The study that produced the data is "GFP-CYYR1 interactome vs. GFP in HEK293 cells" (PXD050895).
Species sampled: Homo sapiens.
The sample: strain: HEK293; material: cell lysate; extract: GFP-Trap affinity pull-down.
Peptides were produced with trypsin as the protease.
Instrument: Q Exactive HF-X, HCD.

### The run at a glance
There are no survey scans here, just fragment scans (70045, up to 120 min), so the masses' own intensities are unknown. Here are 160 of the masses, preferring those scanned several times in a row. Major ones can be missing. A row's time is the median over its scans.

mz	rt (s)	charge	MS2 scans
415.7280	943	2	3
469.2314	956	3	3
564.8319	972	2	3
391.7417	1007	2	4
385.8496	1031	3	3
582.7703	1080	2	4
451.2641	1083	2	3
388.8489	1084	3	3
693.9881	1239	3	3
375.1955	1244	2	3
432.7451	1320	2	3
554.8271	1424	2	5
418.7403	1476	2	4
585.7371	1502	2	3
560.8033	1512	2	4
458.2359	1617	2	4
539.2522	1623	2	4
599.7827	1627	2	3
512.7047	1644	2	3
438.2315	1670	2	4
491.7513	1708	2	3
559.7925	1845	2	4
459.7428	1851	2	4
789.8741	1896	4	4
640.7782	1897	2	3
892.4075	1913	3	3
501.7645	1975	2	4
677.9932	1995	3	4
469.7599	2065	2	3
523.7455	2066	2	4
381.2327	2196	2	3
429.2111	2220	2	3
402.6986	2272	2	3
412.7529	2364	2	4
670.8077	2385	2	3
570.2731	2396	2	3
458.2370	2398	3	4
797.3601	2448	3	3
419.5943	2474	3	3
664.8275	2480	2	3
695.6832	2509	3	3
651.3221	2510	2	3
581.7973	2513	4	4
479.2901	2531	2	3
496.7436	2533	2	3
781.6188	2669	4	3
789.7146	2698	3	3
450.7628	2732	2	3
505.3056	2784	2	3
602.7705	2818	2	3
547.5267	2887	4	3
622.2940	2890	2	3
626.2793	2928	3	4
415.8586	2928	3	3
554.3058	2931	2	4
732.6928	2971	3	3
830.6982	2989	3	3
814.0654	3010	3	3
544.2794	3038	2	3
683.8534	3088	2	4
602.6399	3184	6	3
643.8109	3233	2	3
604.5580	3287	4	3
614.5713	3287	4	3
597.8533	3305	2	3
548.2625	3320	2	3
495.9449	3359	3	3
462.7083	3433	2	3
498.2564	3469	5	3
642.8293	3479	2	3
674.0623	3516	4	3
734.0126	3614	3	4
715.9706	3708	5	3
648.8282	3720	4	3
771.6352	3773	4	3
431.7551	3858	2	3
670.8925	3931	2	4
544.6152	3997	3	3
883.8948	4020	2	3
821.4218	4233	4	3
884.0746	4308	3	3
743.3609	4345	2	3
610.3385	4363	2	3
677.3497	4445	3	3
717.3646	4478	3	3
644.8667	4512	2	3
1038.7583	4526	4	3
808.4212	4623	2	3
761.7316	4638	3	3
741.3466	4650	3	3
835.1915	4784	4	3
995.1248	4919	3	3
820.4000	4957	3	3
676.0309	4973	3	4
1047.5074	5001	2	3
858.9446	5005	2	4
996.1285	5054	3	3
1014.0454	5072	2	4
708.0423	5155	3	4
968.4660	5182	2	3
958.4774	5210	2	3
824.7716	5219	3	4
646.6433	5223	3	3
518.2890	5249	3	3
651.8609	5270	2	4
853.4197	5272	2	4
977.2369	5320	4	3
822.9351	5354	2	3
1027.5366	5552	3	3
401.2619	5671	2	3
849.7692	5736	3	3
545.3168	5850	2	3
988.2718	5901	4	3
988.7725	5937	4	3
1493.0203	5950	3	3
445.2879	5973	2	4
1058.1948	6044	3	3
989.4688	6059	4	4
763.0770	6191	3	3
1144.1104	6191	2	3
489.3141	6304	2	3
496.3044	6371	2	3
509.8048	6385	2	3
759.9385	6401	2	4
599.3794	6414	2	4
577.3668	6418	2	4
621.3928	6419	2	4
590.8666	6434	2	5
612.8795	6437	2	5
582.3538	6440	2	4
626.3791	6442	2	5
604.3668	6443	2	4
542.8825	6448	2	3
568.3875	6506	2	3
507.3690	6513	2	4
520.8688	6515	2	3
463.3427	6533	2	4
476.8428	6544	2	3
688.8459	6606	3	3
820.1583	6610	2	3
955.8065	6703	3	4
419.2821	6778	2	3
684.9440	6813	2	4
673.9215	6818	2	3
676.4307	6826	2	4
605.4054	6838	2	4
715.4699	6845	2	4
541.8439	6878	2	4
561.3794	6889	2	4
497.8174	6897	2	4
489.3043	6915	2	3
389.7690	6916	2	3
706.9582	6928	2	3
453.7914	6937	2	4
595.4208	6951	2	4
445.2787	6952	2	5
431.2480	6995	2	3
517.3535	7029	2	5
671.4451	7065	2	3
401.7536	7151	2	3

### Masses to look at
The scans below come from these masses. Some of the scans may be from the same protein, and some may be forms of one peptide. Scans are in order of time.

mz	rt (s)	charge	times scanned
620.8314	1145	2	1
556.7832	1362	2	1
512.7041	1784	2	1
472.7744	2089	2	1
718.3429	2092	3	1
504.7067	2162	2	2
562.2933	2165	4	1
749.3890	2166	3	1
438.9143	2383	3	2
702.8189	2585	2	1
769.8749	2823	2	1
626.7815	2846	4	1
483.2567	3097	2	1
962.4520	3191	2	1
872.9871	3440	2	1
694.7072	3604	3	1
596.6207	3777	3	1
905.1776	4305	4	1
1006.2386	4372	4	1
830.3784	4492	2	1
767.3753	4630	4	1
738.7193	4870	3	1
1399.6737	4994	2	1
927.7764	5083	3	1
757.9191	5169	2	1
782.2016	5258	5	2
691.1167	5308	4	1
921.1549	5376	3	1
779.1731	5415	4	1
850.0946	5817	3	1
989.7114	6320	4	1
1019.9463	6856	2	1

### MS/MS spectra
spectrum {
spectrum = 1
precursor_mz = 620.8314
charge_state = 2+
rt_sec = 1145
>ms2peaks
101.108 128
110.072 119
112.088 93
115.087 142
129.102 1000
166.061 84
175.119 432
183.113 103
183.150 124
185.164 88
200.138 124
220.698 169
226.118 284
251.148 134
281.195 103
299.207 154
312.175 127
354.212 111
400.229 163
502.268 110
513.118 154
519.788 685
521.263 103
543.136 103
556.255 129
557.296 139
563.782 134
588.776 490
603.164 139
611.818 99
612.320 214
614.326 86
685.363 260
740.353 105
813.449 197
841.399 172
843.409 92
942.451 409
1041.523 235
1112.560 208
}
Proposed sequence: KAVTTNQWHR (99%)
Protein: SEC23-interacting protein (SEC23IP, Q9Y6Y8)
Fragment assignments: 101.11 (a1); 110.07 (imm(H)); 112.09 (imm(R-NH3)); 175.12 (y1); 183.11 (b2-NH3); 200.14 (b2); 281.20 (b3-H2O); 299.21 (b3); 312.18 (y2); 521.26 (y8++); 611.82 (precursor-H2O++); 612.32 (precursor-NH3++); 740.35 (y5); 841.40 (y6); 942.45 (y7); 1041.52 (y8); 1112.56 (y9)

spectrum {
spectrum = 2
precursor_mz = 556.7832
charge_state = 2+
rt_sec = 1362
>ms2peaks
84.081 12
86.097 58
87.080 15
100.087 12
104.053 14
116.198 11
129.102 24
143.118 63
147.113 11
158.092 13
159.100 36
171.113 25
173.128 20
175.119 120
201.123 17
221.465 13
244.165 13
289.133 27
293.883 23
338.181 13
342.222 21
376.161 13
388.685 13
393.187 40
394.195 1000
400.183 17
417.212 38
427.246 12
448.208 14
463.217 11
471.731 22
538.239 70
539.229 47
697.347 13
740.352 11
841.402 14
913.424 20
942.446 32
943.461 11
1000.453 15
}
Compared with scan 1, the neutral mass is about 128.10 Da lighter. The peaks in common include that scan's y1, y5, y6 and y7. Moved by the same mass: scan 1's b3 to 171.11 (b2 here).
Proposed sequence: AVTTNQWHR (99%)
Protein: SEC23-interacting protein (SEC23IP, Q9Y6Y8)
Fragment assignments: 143.12 (a2); 158.09 (y1-NH3); 171.11 (b2); 175.12 (y1); 244.17 (a3); 463.22 (y7-NH3++); 471.73 (y7++); 740.35 (y5); 841.40 (y6); 942.45 (y7)

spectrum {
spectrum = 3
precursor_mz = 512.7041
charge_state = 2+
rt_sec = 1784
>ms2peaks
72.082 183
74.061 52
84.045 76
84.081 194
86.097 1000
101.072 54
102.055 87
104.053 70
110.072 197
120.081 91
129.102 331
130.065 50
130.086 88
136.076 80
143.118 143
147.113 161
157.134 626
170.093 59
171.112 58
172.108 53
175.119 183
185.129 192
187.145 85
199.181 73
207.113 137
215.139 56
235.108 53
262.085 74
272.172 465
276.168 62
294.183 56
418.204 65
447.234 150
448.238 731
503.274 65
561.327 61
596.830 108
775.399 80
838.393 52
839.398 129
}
Proposed sequence: NM[Oxidation]MAACDPR (55%); or NMM[Oxidation]AACDPR (35%)
Protein: Tubulin beta chain (TUBB, P07437) (or a close relative)
Fragment assignments for the leading candidate: 104.05 (imm(M)); 175.12 (y1); 262.09 (b2); 272.17 (y2)

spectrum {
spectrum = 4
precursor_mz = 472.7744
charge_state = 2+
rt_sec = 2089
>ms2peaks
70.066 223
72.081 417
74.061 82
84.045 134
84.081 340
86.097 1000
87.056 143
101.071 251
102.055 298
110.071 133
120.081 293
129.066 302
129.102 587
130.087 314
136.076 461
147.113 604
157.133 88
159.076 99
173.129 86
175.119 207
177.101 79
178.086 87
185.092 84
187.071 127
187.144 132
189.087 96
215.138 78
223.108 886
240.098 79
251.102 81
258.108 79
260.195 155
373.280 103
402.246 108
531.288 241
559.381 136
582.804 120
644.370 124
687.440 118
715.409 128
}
Proposed sequence: AGEQSVLLK (99%)
Protein: Cytoplasmic dynein 2 heavy chain 1 (DYNC2H1, Q8NCM8)
Fragment assignments: 72.08 (imm(V)); 84.05 (imm(E-H2O)); 84.08 (imm(K-NH3)); 86.10 (imm(L/I)); 101.07 (a2); 102.06 (imm(E)); 129.07 (b2); 129.10 (y1-H2O); 130.09 (y1-NH3); 147.11 (y1); 240.10 (b3-H2O); 258.11 (b3); 260.20 (y2); 373.28 (y3); 559.38 (y5); 687.44 (y6)
Likely also present: ETALENIR (2+, m/z 473.25): 175.12 (y1); 402.25 (y3); 531.29 (y4); 644.37 (y5); 715.41 (y6)

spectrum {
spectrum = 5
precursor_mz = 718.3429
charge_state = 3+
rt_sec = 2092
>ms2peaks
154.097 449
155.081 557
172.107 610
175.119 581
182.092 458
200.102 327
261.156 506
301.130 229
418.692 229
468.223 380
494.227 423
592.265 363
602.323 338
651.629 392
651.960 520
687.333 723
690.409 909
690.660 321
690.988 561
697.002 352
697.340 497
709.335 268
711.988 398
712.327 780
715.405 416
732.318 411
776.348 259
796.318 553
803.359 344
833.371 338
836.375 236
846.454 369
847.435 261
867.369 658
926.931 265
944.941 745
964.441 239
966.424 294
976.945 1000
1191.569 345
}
Proposed sequence: GRM[Oxidation]SMKEVDEQMLNVQNK (45%); or GRMSM[Oxidation]KEVDEQMLNVQNK (45%)
Protein: Tubulin beta chain (TUBB, P07437) (or a close relative)
Fragment assignments for the leading candidate: 261.16 (y2); 418.69 (b7++); 468.22 (b8++); 602.32 (y5); 712.33 (precursor-H2O+++); 715.41 (y6); 776.35 (b13++); 833.37 (b14++); 836.38 (b7); 846.45 (y7)

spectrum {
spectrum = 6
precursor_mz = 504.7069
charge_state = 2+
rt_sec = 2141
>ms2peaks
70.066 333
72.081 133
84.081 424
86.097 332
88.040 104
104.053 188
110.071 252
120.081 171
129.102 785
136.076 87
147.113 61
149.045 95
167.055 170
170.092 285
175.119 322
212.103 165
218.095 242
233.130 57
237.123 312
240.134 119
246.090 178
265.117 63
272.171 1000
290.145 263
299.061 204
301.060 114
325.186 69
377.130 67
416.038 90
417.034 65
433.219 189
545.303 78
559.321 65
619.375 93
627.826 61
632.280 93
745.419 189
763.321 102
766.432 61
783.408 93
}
Proposed sequence: NMMAACDPR (98%)
Protein: Tubulin beta chain (TUBB, P07437) (or a close relative)
Fragment assignments: 70.07 (imm(P)); 88.04 (imm(D)); 104.05 (imm(M)); 175.12 (y1); 218.10 (a2); 246.09 (b2); 272.17 (y2); 377.13 (b3); 632.28 (y6); 763.32 (y7)

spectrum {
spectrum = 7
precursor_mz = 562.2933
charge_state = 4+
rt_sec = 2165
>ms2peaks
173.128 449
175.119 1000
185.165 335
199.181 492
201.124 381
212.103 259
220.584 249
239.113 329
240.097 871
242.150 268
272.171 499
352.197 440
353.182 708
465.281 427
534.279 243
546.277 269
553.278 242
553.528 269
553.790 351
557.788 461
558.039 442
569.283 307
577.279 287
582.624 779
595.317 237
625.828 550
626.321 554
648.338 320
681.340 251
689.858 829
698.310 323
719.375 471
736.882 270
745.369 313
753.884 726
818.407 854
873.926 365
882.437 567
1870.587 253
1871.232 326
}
Proposed sequence: QQLLQEQQLREQEEYKR (99%)
Protein: Mitogen-activated protein kinase kinase kinase kinase 4 (MAP4K4, O95819)
Fragment assignments: 175.12 (y1); 239.11 (b2-H2O); 240.10 (b2-NH3); 242.15 (int. QL); 352.20 (b3-H2O); 353.18 (b3-NH3); 465.28 (b4-H2O); 557.79 (precursor-H2O++++); 558.04 (precursor-NH3++++); 569.28 (y8++); 595.32 (y4); 625.83 (y9++); 626.32 (y14+++); 681.34 (y10-NH3++); 689.86 (y10++); 745.37 (y11-NH3++); 753.88 (y11++); 818.41 (y12++); 873.93 (y13-NH3++); 882.44 (y13++)

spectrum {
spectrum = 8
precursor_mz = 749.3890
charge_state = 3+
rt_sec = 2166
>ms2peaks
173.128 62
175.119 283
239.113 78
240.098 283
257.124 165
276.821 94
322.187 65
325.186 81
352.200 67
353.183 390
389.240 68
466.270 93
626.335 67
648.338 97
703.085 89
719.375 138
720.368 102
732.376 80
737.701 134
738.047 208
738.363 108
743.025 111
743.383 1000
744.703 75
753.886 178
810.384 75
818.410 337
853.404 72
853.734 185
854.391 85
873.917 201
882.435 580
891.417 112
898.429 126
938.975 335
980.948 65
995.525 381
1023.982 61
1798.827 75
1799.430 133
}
Same neutral mass as scan 7, at another charge and at about the same time. The peaks in common include that scan's y1, y11++, y12++ and y13++.
Proposed sequence: QQLLQEQQLREQEEYKR (90%)
Protein: Mitogen-activated protein kinase kinase kinase kinase 4 (MAP4K4, O95819)
Fragment assignments: 175.12 (y1); 239.11 (b2-H2O); 240.10 (b2-NH3); 257.12 (b2); 352.20 (b3-H2O); 353.18 (b3-NH3); 466.27 (y3); 743.38 (precursor-H2O+++); 753.89 (y11++); 818.41 (y12++); 873.92 (y13-NH3++); 882.44 (y13++); 938.98 (y14++); 995.53 (y15++)

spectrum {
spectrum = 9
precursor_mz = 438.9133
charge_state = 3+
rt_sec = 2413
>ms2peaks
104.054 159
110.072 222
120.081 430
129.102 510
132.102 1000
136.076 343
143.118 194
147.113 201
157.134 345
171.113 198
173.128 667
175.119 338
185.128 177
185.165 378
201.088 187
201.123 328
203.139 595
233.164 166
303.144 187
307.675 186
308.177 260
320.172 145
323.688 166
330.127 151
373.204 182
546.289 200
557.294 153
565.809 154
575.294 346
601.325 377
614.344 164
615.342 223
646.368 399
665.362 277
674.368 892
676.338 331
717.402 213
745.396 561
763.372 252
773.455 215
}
Proposed sequence: IAEEVVKIEER (99%)
Protein: Cytoplasmic dynein 2 heavy chain 1 (DYNC2H1, Q8NCM8)
Fragment assignments: 157.13 (a2); 175.12 (y1); 185.13 (b2); 546.29 (y4); 557.29 (y9-NH3++); 565.81 (y9++); 601.33 (y10++); 773.46 (y6)

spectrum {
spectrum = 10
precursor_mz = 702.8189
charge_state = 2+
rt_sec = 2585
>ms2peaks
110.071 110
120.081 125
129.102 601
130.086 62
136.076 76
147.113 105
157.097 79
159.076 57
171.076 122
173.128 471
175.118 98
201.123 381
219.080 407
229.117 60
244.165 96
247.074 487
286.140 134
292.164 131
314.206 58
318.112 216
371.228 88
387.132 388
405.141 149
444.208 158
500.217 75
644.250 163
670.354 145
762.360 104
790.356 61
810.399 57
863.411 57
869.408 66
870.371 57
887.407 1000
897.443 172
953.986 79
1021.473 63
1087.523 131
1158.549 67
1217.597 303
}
Proposed sequence: DMASLPSESNEPK (99%)
Protein: SEC23-interacting protein (SEC23IP, Q9Y6Y8)
Fragment assignments: 129.10 (y1-H2O); 130.09 (y1-NH3); 147.11 (y1); 159.08 (int. AS); 219.08 (a2); 244.17 (y2); 247.07 (b2); 318.11 (b3); 387.13 (b4-H2O); 405.14 (b4); 444.21 (y8++); 500.22 (b5-H2O); 644.25 (int. PSESNE); 790.36 (y7); 887.41 (y8); 1087.52 (y10)
Likely also present: SLIGVEYKPVSATGAEDKDK (3+, m/z 703.04): 201.12 (b2); 314.21 (b3); 371.23 (b4); 762.36 (y7); 863.41 (y8); 1021.47 (y10); 1217.60 (y12)

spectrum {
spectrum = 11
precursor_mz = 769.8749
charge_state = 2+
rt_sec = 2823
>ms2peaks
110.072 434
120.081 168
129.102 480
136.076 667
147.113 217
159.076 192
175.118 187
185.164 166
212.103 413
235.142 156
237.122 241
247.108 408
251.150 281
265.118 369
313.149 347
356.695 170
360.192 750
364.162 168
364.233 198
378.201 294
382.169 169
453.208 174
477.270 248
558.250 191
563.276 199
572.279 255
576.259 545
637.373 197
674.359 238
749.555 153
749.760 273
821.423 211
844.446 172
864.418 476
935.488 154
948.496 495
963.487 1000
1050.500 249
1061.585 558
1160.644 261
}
Proposed sequence: LHLADAQDVPNTSAS (90%)
Protein: Coiled-coil domain-containing protein 28A (CCDC28A, Q8IWP9)
Fragment assignments: 110.07 (imm(H)); 159.08 (y2-H2O); 251.15 (b2); 313.15 (int. PNT); 364.23 (b3); 558.25 (y6-H2O); 576.26 (y6); 864.42 (b8); 935.49 (a9); 963.49 (b9)

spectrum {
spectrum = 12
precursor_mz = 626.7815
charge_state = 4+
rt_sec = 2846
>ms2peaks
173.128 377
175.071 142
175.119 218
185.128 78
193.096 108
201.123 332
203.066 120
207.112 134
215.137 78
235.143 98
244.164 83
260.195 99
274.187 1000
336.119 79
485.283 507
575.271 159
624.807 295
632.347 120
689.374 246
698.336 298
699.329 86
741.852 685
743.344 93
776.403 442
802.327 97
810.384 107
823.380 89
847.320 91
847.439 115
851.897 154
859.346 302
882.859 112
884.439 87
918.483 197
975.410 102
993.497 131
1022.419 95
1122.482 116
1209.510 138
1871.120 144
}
Proposed sequence: DSEREGQGYSFVSRGEMEADVR (90%)
Protein: MAGUK p55 subfamily member 2 (MPP2, Q14168)
Fragment assignments: 175.07 (a2); 175.12 (y1); 203.07 (b2); 274.19 (y2); 575.27 (y10++); 624.81 (y11++); 698.34 (y12++); 741.85 (y13++); 802.33 (b7); 823.38 (y14++); 851.90 (y15++); 859.35 (b8); 1022.42 (b9)

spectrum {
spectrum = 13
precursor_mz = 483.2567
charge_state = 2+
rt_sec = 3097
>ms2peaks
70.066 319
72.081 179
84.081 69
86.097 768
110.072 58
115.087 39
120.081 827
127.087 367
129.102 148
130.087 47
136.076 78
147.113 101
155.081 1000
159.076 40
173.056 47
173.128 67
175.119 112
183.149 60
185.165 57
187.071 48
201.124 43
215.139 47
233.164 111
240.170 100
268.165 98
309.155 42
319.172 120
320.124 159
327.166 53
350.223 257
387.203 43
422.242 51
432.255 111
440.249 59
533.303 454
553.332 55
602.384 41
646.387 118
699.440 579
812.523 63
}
Proposed sequence: GDFITIGSR (99%)
Protein: Acylglycerol kinase, mitochondrial (AGK, Q53H12)
Fragment assignments: 86.10 (imm(L/I)); 120.08 (imm(F)); 173.06 (b2); 175.12 (y1); 319.17 (y3); 320.12 (b3); 432.26 (y4); 533.30 (y5); 646.39 (y6)

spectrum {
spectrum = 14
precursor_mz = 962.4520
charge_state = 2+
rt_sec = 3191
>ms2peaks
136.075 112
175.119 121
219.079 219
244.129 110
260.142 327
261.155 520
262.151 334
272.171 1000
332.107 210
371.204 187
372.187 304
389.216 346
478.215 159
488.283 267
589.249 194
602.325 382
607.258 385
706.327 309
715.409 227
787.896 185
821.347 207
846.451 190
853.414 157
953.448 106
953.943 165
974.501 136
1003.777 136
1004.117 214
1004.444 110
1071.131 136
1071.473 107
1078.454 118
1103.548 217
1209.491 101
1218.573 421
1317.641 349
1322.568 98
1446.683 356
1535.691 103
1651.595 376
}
Proposed sequence: MSMKEVDEQMLNVQNK (99%)
Protein: Tubulin beta chain (TUBB, P07437) (or a close relative)
Fragment assignments: 219.08 (b2); 244.13 (y2-NH3); 260.14 (int. MK); 261.16 (y2); 332.11 (b3-H2O); 371.20 (y3-H2O); 372.19 (y3-NH3); 389.22 (y3); 478.22 (b4); 488.28 (y4); 589.25 (b5-H2O); 602.33 (y5); 607.26 (b5); 706.33 (b6); 715.41 (y6); 787.90 (y13++); 821.35 (b7); 846.45 (y7); 853.41 (y14++); 953.45 (precursor-H2O++); 953.94 (precursor-NH3++); 974.50 (y8); 1078.45 (b9); 1103.55 (y9); 1209.49 (b10); 1218.57 (y10); 1317.64 (y11); 1322.57 (b11); 1446.68 (y12); 1535.69 (b13)

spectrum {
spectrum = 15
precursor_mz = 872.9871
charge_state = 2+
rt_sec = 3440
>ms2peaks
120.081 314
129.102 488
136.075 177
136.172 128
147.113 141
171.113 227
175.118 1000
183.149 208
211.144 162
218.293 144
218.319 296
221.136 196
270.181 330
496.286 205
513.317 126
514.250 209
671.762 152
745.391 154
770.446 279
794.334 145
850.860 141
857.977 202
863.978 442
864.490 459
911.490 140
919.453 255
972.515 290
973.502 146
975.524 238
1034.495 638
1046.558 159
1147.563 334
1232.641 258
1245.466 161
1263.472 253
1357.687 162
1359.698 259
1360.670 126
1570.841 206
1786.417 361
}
Proposed sequence: VAVVSSRFEGLSPLQR (90%)
Protein: BolA-like protein 1 (BOLA1, Q9Y3E2)
Fragment assignments: 120.08 (imm(F)); 171.11 (b2); 175.12 (y1); 183.15 (int. PL-CO); 211.14 (int. PL); 270.18 (b3); 496.29 (y4-NH3); 513.32 (y4); 770.45 (y7); 863.98 (precursor-H2O++); 975.52 (b9); 1046.56 (y9); 1232.64 (b12); 1359.70 (y12-NH3); 1570.84 (b15)

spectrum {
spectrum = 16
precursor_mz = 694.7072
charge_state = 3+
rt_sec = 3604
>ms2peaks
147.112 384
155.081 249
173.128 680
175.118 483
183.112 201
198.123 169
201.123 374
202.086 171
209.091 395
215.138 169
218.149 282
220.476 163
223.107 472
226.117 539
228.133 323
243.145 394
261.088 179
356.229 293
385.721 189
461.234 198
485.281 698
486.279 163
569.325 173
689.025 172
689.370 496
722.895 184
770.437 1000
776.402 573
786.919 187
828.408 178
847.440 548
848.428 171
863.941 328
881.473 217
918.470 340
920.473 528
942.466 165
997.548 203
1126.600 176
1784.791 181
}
Proposed sequence: NKIDDELKEVQPLVNEAK (99%)
Protein: Cytoplasmic dynein 2 heavy chain 1 (DYNC2H1, Q8NCM8)
Fragment assignments: 147.11 (y1); 201.12 (y2-NH3); 218.15 (y2); 226.12 (b2-NH3); 228.13 (int. VQ); 243.15 (b2); 356.23 (b3); 385.72 (y7++); 461.23 (y4); 689.03 (precursor-NH3+++); 770.44 (y7); 828.41 (b7); 863.94 (y15++); 881.47 (y8-NH3); 920.47 (y16++); 997.55 (y9); 1126.60 (y10)

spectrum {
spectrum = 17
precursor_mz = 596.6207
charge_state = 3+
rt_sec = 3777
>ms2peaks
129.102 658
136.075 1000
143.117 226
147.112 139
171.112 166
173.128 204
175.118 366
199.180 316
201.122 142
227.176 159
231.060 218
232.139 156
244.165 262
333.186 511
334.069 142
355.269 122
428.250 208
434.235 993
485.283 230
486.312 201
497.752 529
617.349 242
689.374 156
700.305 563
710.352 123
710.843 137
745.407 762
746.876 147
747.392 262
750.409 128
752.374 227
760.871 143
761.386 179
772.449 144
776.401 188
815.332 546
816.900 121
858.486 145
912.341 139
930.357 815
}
Proposed sequence: KLLMMAGIDDCYTSAR (99%)
Protein: Small ribosomal subunit protein uS5 (RPS2, P15880)
Fragment assignments: 136.08 (imm(Y)); 143.12 (int. GI-CO); 171.11 (int. GI); 175.12 (y1); 199.18 (int. LL-CO); 227.18 (int. LL); 231.06 (int. DD); 333.19 (y3); 334.07 (int. DDC); 355.27 (b3); 434.24 (y4); 486.31 (b4); 617.35 (b5); 700.31 (y6); 745.41 (b7); 815.33 (y7); 858.49 (b8); 912.34 (y8-H2O); 930.36 (y8)

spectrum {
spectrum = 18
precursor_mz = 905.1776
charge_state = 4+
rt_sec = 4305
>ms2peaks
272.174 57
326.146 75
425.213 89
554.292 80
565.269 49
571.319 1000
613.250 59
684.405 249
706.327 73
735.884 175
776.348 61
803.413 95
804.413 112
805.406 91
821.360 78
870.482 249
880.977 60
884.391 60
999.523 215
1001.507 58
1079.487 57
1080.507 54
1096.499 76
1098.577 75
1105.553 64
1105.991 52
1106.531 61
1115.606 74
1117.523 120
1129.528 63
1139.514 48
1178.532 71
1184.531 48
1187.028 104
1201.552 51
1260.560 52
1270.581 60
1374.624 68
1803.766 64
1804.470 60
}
Proposed sequence: MSMKEVDEQM[Oxidation]LNVQNKNSSYFVEWIPNNVK (90%)
Protein: Tubulin beta chain (TUBB, P07437) (or a close relative)
Fragment assignments: 326.15 (int. PNN); 425.21 (int. PNNV); 554.29 (y5-NH3); 571.32 (y5); 613.25 (b10++); 684.41 (y6); 706.33 (b6); 776.35 (b13++); 821.36 (b7); 870.48 (y7); 999.52 (y8); 1096.50 (b19-H2O++); 1178.53 (b20-NH3++); 1187.03 (b20++); 1260.56 (b21++); 1374.62 (b23++)

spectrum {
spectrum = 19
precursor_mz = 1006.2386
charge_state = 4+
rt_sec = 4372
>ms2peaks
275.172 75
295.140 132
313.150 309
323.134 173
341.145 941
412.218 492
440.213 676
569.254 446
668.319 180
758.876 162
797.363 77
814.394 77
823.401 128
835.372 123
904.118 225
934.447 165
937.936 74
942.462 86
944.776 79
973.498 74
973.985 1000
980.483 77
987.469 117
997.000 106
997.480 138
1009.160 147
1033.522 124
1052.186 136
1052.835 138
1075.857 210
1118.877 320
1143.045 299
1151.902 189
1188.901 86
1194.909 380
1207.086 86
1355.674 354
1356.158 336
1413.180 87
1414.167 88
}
Proposed sequence: [Gln->pyro-Glu]-QGTAVEVEAESLDPTVKPVDVGGDEPEEKVVTSENEAGK (99%)
Protein: Nuclear autoantigenic sperm protein (NASP, P49321)
Fragment assignments: 275.17 (y3); 313.15 (a4); 323.13 (b4-H2O); 341.15 (b4); 412.22 (a5); 440.21 (b5); 569.25 (b6); 668.32 (b7); 758.88 (y14++); 797.36 (b8); 814.39 (y15-H2O++); 823.40 (y15++); 835.37 (y8); 904.12 (y26+++); 934.45 (y9); 937.94 (y18++); 942.46 (y27+++); 987.47 (y19++); 1009.16 (y29+++); 1033.52 (y10); 1052.19 (y30+++); 1075.86 (y31+++); 1118.88 (y32+++); 1143.05 (y22++); 1151.90 (y33+++); 1194.91 (y34+++); 1207.09 (y23++); 1355.67 (y26++); 1413.18 (y27++)

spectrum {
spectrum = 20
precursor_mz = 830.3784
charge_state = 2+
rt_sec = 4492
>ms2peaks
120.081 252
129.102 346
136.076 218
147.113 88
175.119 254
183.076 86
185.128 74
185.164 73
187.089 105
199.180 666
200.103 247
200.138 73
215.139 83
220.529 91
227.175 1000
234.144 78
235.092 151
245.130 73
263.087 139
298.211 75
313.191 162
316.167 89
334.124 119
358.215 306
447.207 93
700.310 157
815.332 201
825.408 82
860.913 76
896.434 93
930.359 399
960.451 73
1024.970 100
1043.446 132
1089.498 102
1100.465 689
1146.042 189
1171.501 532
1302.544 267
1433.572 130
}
Compared with scan 17, this peptide measures about 128.10 Da lighter. Shared peaks include that scan's y1, y6, y7 and y8. Shifted by that mass: scan 17's b3 to 227.18 (b2 here), b4 to 358.22 (b3 here).
Proposed sequence: LLMMAGIDDCYTSAR (99%)
Protein: Small ribosomal subunit protein uS5 (RPS2, P15880)
Fragment assignments: 136.08 (imm(Y)); 175.12 (y1); 199.18 (a2); 227.18 (b2); 235.09 (int. MM-CO); 245.13 (int. LM); 263.09 (int. MM); 334.12 (int. MMA); 358.22 (b3); 447.21 (int. LMMA); 700.31 (y6); 815.33 (y7); 930.36 (y8); 960.45 (b9); 1043.45 (y9); 1100.47 (y10); 1171.50 (y11); 1302.54 (y12); 1433.57 (y13)

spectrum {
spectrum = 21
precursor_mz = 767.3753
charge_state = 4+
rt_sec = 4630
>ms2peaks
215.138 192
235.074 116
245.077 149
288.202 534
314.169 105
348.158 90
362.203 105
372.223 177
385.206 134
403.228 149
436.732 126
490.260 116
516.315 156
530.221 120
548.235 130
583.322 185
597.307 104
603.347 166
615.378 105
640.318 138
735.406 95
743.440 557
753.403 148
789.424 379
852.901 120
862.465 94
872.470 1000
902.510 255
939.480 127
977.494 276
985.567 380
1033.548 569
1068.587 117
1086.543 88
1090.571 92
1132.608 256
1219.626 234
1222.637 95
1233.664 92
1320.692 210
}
Proposed sequence: FKEDDTRGILTPSDEFQFWIEQAHR isolated at M+1 (60%)
Protein: Cytoplasmic dynein 2 heavy chain 1 (DYNC2H1, Q8NCM8), if the peptide is right
Fragment assignments: 640.32 (y5); 753.40 (y6); 852.90 (b15++); 939.48 (y7); 1086.54 (y8)

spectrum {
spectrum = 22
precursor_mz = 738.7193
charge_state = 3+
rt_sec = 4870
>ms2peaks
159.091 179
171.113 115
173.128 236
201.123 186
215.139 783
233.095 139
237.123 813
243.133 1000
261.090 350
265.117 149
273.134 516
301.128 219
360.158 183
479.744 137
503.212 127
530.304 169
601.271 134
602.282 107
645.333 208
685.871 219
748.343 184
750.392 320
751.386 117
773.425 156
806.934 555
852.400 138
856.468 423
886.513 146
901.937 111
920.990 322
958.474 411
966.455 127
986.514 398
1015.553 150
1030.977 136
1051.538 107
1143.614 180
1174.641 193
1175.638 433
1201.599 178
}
Proposed sequence: LEMEVLENLQELKDLNQR (99%)
Protein: Splicing factor YJU2 (YJU2, Q9BW85)
Fragment assignments: 215.14 (a2); 233.10 (int. EM-CO); 243.13 (b2); 261.09 (int. EM); 360.16 (int. MEV); 503.21 (b4); 530.30 (y4); 602.28 (b5); 645.33 (y5); 685.87 (y11++); 750.39 (y12++); 773.43 (y6); 806.93 (y13++); 856.47 (y14++); 886.51 (y7); 920.99 (y15++); 986.51 (y16++); 1015.55 (y8); 1143.61 (y9)
Likely also present: TYQGLESLEEVCVYHSGVPIFHEGMK (4+, m/z 738.85): 265.12 (b2); 601.27 (y5); 748.34 (y6); 958.47 (y8); 1201.60 (y11)

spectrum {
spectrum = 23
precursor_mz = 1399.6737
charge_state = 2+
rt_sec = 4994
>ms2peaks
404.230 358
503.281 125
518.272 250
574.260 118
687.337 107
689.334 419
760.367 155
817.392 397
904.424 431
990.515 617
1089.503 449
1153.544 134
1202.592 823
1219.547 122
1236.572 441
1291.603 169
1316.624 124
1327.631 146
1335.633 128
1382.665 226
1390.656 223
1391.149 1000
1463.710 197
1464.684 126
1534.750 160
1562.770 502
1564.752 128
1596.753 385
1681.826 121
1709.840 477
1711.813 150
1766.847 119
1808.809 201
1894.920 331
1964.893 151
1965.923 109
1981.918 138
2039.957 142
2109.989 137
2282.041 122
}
Proposed sequence: SGPFGQIFRPDNFVFGQSGAGNNWAK (99%)
Protein: Tubulin beta chain (TUBB, P07437) (or a close relative)
Fragment assignments: 404.23 (y3); 518.27 (y4); 574.26 (b6); 687.34 (b7); 689.33 (y6); 760.37 (y7); 817.39 (y8); 904.42 (y9); 990.52 (b9); 1089.50 (y11); 1202.59 (b11); 1219.55 (y12-NH3); 1236.57 (y12); 1316.62 (b12); 1327.63 (y24++); 1335.63 (y13); 1390.66 (precursor-H2O++); 1391.15 (precursor-NH3++); 1463.71 (b13); 1464.68 (y14-H2O); 1562.77 (b14); 1596.75 (y15); 1709.84 (b15); 1711.81 (y16); 1766.85 (b16); 1808.81 (y17); 1894.92 (b17); 1964.89 (b18-NH3); 1981.92 (b18); 2109.99 (b20)

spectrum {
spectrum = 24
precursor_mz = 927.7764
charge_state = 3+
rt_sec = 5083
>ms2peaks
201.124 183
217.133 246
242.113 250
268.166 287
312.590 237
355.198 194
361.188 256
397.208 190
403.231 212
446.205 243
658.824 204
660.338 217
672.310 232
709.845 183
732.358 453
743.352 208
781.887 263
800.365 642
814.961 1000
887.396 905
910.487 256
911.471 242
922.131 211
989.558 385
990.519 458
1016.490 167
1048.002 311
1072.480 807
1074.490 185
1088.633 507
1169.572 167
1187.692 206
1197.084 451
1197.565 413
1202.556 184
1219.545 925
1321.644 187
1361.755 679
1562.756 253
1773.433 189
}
Proposed sequence: SGPFGQIFRPDNFVFGQSGAGNN[Ammonia-loss]WAK (35%); or SGPFGQIFRPDNFVFGQSGAGN[Ammonia-loss]NWAK (35%)
Protein: Tubulin beta chain (TUBB, P07437) (or a close relative), if the peptide is right
Fragment assignments for the leading candidate: 201.12 (y2-NH3); 242.11 (b3); 361.19 (int. NFV); 446.21 (b5); 658.82 (b12++); 672.31 (y6); 732.36 (b13++); 743.35 (y7); 781.89 (b14++); 800.37 (y8); 887.40 (y9); 990.52 (b9); 1048.00 (y19++); 1072.48 (y11); 1197.08 (y22++); 1219.55 (y12); 1562.76 (b14)

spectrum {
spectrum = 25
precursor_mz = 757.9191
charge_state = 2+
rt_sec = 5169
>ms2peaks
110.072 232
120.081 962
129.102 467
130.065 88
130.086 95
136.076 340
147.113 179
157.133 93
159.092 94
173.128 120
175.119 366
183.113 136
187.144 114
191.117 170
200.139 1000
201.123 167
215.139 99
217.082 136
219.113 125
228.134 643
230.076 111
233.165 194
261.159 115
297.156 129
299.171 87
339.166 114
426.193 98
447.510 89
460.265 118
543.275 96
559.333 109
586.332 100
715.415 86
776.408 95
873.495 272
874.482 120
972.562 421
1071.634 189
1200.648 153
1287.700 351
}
Proposed sequence: NLSEVVNSIVWVR (99%)
Protein: Cytoplasmic dynein 2 heavy chain 1 (DYNC2H1, Q8NCM8)
Fragment assignments: 159.09 (imm(W)); 173.13 (int. LS-CO); 175.12 (y1); 183.11 (int. LS-H2O); 200.14 (a2); 201.12 (int. LS); 217.08 (int. SE); 228.13 (b2); 297.16 (b3-H2O); 426.19 (b4-H2O); 460.27 (y3); 543.28 (b5); 559.33 (y4); 873.50 (y7); 972.56 (y8); 1071.63 (y9); 1287.70 (y11)

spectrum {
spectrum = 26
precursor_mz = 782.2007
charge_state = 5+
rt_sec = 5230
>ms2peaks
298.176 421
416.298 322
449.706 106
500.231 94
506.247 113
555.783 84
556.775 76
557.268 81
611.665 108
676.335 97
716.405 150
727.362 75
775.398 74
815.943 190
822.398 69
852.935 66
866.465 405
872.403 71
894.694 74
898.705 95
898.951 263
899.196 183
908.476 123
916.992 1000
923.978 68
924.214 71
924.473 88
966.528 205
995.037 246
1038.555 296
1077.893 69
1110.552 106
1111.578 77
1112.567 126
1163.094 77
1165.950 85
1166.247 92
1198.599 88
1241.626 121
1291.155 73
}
Proposed sequence: LTTPTYGDLNHLVSATM[Oxidation]SGVTTCLRFPGQLNADLRK (90%)
Protein: Tubulin beta chain (TUBB, P07437) (or a close relative)
Fragment assignments: 298.18 (b3-H2O); 416.30 (y3); 611.67 (y16+++); 716.41 (y6); 775.40 (y21+++); 815.94 (y14++); 866.47 (y15++); 908.48 (y16-NH3++); 916.99 (y16++); 966.53 (y17++); 995.04 (y18++); 1038.56 (y19++); 1241.63 (y23++); 1291.16 (y24++)

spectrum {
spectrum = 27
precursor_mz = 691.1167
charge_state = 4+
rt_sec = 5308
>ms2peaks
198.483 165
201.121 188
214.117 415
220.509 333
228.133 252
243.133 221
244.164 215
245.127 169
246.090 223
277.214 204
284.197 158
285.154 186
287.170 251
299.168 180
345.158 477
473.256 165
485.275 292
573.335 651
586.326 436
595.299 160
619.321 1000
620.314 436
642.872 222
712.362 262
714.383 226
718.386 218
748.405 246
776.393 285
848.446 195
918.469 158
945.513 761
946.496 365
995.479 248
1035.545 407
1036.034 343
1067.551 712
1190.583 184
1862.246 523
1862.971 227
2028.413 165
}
Proposed sequence: LAVNMVPFPRLHFFM[Oxidation]PGFAPLTSR (90%)
Protein: Tubulin beta chain (TUBB, P07437) (or a close relative)
Fragment assignments: 245.13 (y2-NH3); 284.20 (b3); 285.15 (int. AVN); 287.17 (y5++); 345.16 (int. VNM); 473.26 (y9++); 573.34 (y5); 620.31 (y11++); 848.45 (y8); 945.51 (y9); 1067.55 (y18++)

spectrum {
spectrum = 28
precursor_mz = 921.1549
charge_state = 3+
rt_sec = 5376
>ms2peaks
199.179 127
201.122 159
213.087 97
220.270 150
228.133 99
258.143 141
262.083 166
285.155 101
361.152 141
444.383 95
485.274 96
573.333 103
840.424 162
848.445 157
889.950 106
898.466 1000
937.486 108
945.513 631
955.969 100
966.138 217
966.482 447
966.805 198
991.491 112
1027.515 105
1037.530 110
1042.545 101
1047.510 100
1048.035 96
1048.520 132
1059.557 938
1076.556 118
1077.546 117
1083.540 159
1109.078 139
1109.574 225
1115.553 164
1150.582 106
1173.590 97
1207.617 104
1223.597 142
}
Proposed sequence: LAVNM[Oxidation]VPFPRLHFFMPGFAPLTSR (90%)
Protein: Tubulin beta chain (TUBB, P07437) (or a close relative)
Fragment assignments: 285.16 (int. AVN); 361.15 (int. VNM[Oxidation]); 573.33 (y5); 937.49 (y16++); 945.51 (y9); 1059.56 (b18++); 1076.56 (y10); 1109.08 (y19++); 1109.57 (y19++ iso1); 1173.59 (y20-H2O++)

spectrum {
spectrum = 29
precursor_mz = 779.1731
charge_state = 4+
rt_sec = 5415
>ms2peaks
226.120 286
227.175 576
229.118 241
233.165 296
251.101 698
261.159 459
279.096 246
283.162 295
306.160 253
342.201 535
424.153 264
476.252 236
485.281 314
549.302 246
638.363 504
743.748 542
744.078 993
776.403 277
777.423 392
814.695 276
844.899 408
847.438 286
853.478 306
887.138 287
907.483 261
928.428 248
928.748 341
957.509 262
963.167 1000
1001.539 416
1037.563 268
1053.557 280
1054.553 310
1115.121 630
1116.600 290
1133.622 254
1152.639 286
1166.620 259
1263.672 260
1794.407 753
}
Proposed sequence: IIDISDVFRNTEIGFLQDALSKPHGTVK (60%)
Protein: Aspartate--tRNA ligase, mitochondrial (DARS2, Q6PI48), if the peptide is right
Fragment assignments: 227.18 (b2); 342.20 (b3); 638.36 (y6); 853.48 (y8); 887.14 (y24+++); 963.17 (y26+++); 1152.64 (y11); 1263.67 (y12-NH3)

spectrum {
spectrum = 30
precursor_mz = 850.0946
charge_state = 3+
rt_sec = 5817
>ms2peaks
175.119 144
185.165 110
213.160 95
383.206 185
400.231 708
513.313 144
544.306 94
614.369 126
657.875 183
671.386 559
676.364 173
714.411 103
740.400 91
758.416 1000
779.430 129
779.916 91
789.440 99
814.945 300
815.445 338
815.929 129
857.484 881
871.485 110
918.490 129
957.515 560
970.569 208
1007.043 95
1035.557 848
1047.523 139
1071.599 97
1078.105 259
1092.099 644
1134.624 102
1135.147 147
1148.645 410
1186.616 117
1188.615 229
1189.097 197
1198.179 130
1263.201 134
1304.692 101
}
Proposed sequence: TASDSNLDRLLSDLEELNSSIQK (90%)
Protein: Coiled-coil domain-containing protein 28A (CCDC28A, Q8IWP9)
Fragment assignments: 544.31 (y5-H2O); 676.36 (y6); 789.44 (y7); 918.49 (y8); 1035.56 (y18-NH3++); 1047.52 (y9); 1186.62 (b11); 1188.62 (y21++)

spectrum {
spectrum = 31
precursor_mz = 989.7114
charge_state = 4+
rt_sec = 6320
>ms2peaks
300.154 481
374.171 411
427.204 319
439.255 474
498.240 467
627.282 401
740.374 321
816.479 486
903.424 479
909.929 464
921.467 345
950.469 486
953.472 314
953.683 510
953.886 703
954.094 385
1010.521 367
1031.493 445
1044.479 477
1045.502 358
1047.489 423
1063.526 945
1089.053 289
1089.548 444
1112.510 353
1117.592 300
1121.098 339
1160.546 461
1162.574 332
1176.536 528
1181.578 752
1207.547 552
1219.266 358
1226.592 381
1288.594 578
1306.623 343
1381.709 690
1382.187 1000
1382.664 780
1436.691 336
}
Proposed sequence: LGEVSVESENYVQAVEEFQSCLNLQEQYLEAHDR (90%)
Protein: Nuclear autoantigenic sperm protein (NASP, P49321)
Fragment assignments: 300.15 (b3); 427.20 (y3); 498.24 (y4); 627.28 (y5); 740.37 (y6); 903.42 (y7); 909.93 (y15++); 1031.49 (y8); 1044.48 (b10); 1047.49 (y17++); 1160.55 (y9); 1176.54 (y19++); 1207.55 (b11); 1288.59 (y10); 1306.62 (b12)

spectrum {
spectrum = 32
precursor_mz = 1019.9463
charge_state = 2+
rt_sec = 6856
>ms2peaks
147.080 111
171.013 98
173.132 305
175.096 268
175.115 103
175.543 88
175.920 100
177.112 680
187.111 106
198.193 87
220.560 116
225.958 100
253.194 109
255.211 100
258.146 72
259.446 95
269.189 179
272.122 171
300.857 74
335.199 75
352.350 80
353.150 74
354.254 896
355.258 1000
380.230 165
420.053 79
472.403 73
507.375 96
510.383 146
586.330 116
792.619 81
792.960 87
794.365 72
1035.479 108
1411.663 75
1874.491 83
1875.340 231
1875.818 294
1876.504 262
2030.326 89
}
Proposed sequence: unknown

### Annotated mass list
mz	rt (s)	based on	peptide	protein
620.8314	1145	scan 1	KAVTTNQWHR	SEC23IP
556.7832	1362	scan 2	AVTTNQWHR	SEC23IP
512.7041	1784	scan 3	NM[Oxidation]MAACDPR (site uncertain)	TUBB (or a close relative)
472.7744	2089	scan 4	AGEQSVLLK	DYNC2H1
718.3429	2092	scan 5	GRM[Oxidation]SMKEVDEQMLNVQNK (site uncertain)	TUBB (or a close relative)
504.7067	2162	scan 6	NMMAACDPR	TUBB (or a close relative)
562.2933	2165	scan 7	QQLLQEQQLREQEEYKR	MAP4K4
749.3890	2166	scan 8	QQLLQEQQLREQEEYKR	MAP4K4
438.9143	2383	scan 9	IAEEVVKIEER	DYNC2H1
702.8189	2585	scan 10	DMASLPSESNEPK	SEC23IP
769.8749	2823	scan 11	LHLADAQDVPNTSAS	CCDC28A
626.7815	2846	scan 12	DSEREGQGYSFVSRGEMEADVR	MPP2
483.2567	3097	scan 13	GDFITIGSR	AGK
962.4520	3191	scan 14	MSMKEVDEQMLNVQNK	TUBB (or a close relative)
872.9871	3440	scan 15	VAVVSSRFEGLSPLQR	BOLA1
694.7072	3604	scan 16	NKIDDELKEVQPLVNEAK	DYNC2H1
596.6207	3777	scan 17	KLLMMAGIDDCYTSAR	RPS2
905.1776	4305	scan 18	MSMKEVDEQM[Oxidation]LNVQNKNSSYFVEWIPNNVK	TUBB (or a close relative)
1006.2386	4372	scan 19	[Gln->pyro-Glu]-QGTAVEVEAESLDPTVKPVDVGGDEPEEKVVTSENEAGK	NASP
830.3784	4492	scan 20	LLMMAGIDDCYTSAR	RPS2
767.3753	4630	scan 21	FKEDDTRGILTPSDEFQFWIEQAHR isolated at M+1 (uncertain)	DYNC2H1, if the peptide is right
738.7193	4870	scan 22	LEMEVLENLQELKDLNQR	YJU2
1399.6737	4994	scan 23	SGPFGQIFRPDNFVFGQSGAGNNWAK	TUBB (or a close relative)
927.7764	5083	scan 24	SGPFGQIFRPDNFVFGQSGAGNN[Ammonia-loss]WAK (only a guess)	TUBB (or a close relative), if the peptide is right
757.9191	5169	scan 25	NLSEVVNSIVWVR	DYNC2H1
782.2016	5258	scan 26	LTTPTYGDLNHLVSATM[Oxidation]SGVTTCLRFPGQLNADLRK	TUBB (or a close relative)
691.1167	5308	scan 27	LAVNMVPFPRLHFFM[Oxidation]PGFAPLTSR	TUBB (or a close relative)
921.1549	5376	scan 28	LAVNM[Oxidation]VPFPRLHFFMPGFAPLTSR	TUBB (or a close relative)
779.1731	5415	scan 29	IIDISDVFRNTEIGFLQDALSKPHGTVK (uncertain)	DARS2, if the peptide is right
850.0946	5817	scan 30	TASDSNLDRLLSDLEELNSSIQK	CCDC28A
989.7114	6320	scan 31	LGEVSVESENYVQAVEEFQSCLNLQEQYLEAHDR	NASP
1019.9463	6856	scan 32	unassigned	-

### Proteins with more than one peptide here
- Scans 1, 2 and 10: 3 peptides of SEC23-interacting protein (SEC23IP, Q9Y6Y8). These scans cover residues 372-381 and 734-746 of its 1000 residues.
- Scans 3, 5, 6, 14, 18, 23, 26, 27 and 28: 7 peptides of Tubulin beta chain (TUBB, P07437). These scans cover residues 78-103, 217-276, 298-306 and 319-350 of its 444 residues. Each could also come from a close relative. Scan 24 may belong here too.
- Scans 4, 9, 16 and 25: 4 peptides of Cytoplasmic dynein 2 heavy chain 1 (DYNC2H1, Q8NCM8). These scans cover residues 478-490, 2918-2926, 2960-2970 and 2972-2989 of its 4307 residues. Scan 21 may belong here too.
- Scans 11 and 30: 2 peptides of Coiled-coil domain-containing protein 28A (CCDC28A, Q8IWP9). These scans cover residues 237-274 of its 274 residues.
- Scans 17 and 20: 2 peptides of Small ribosomal subunit protein uS5 (RPS2, P15880). These scans cover residues 212-227 of its 293 residues.
- Scans 19 and 31: 2 peptides of Nuclear autoantigenic sperm protein (NASP, P49321). These scans cover residues 289-327 and 548-581 of its 788 residues.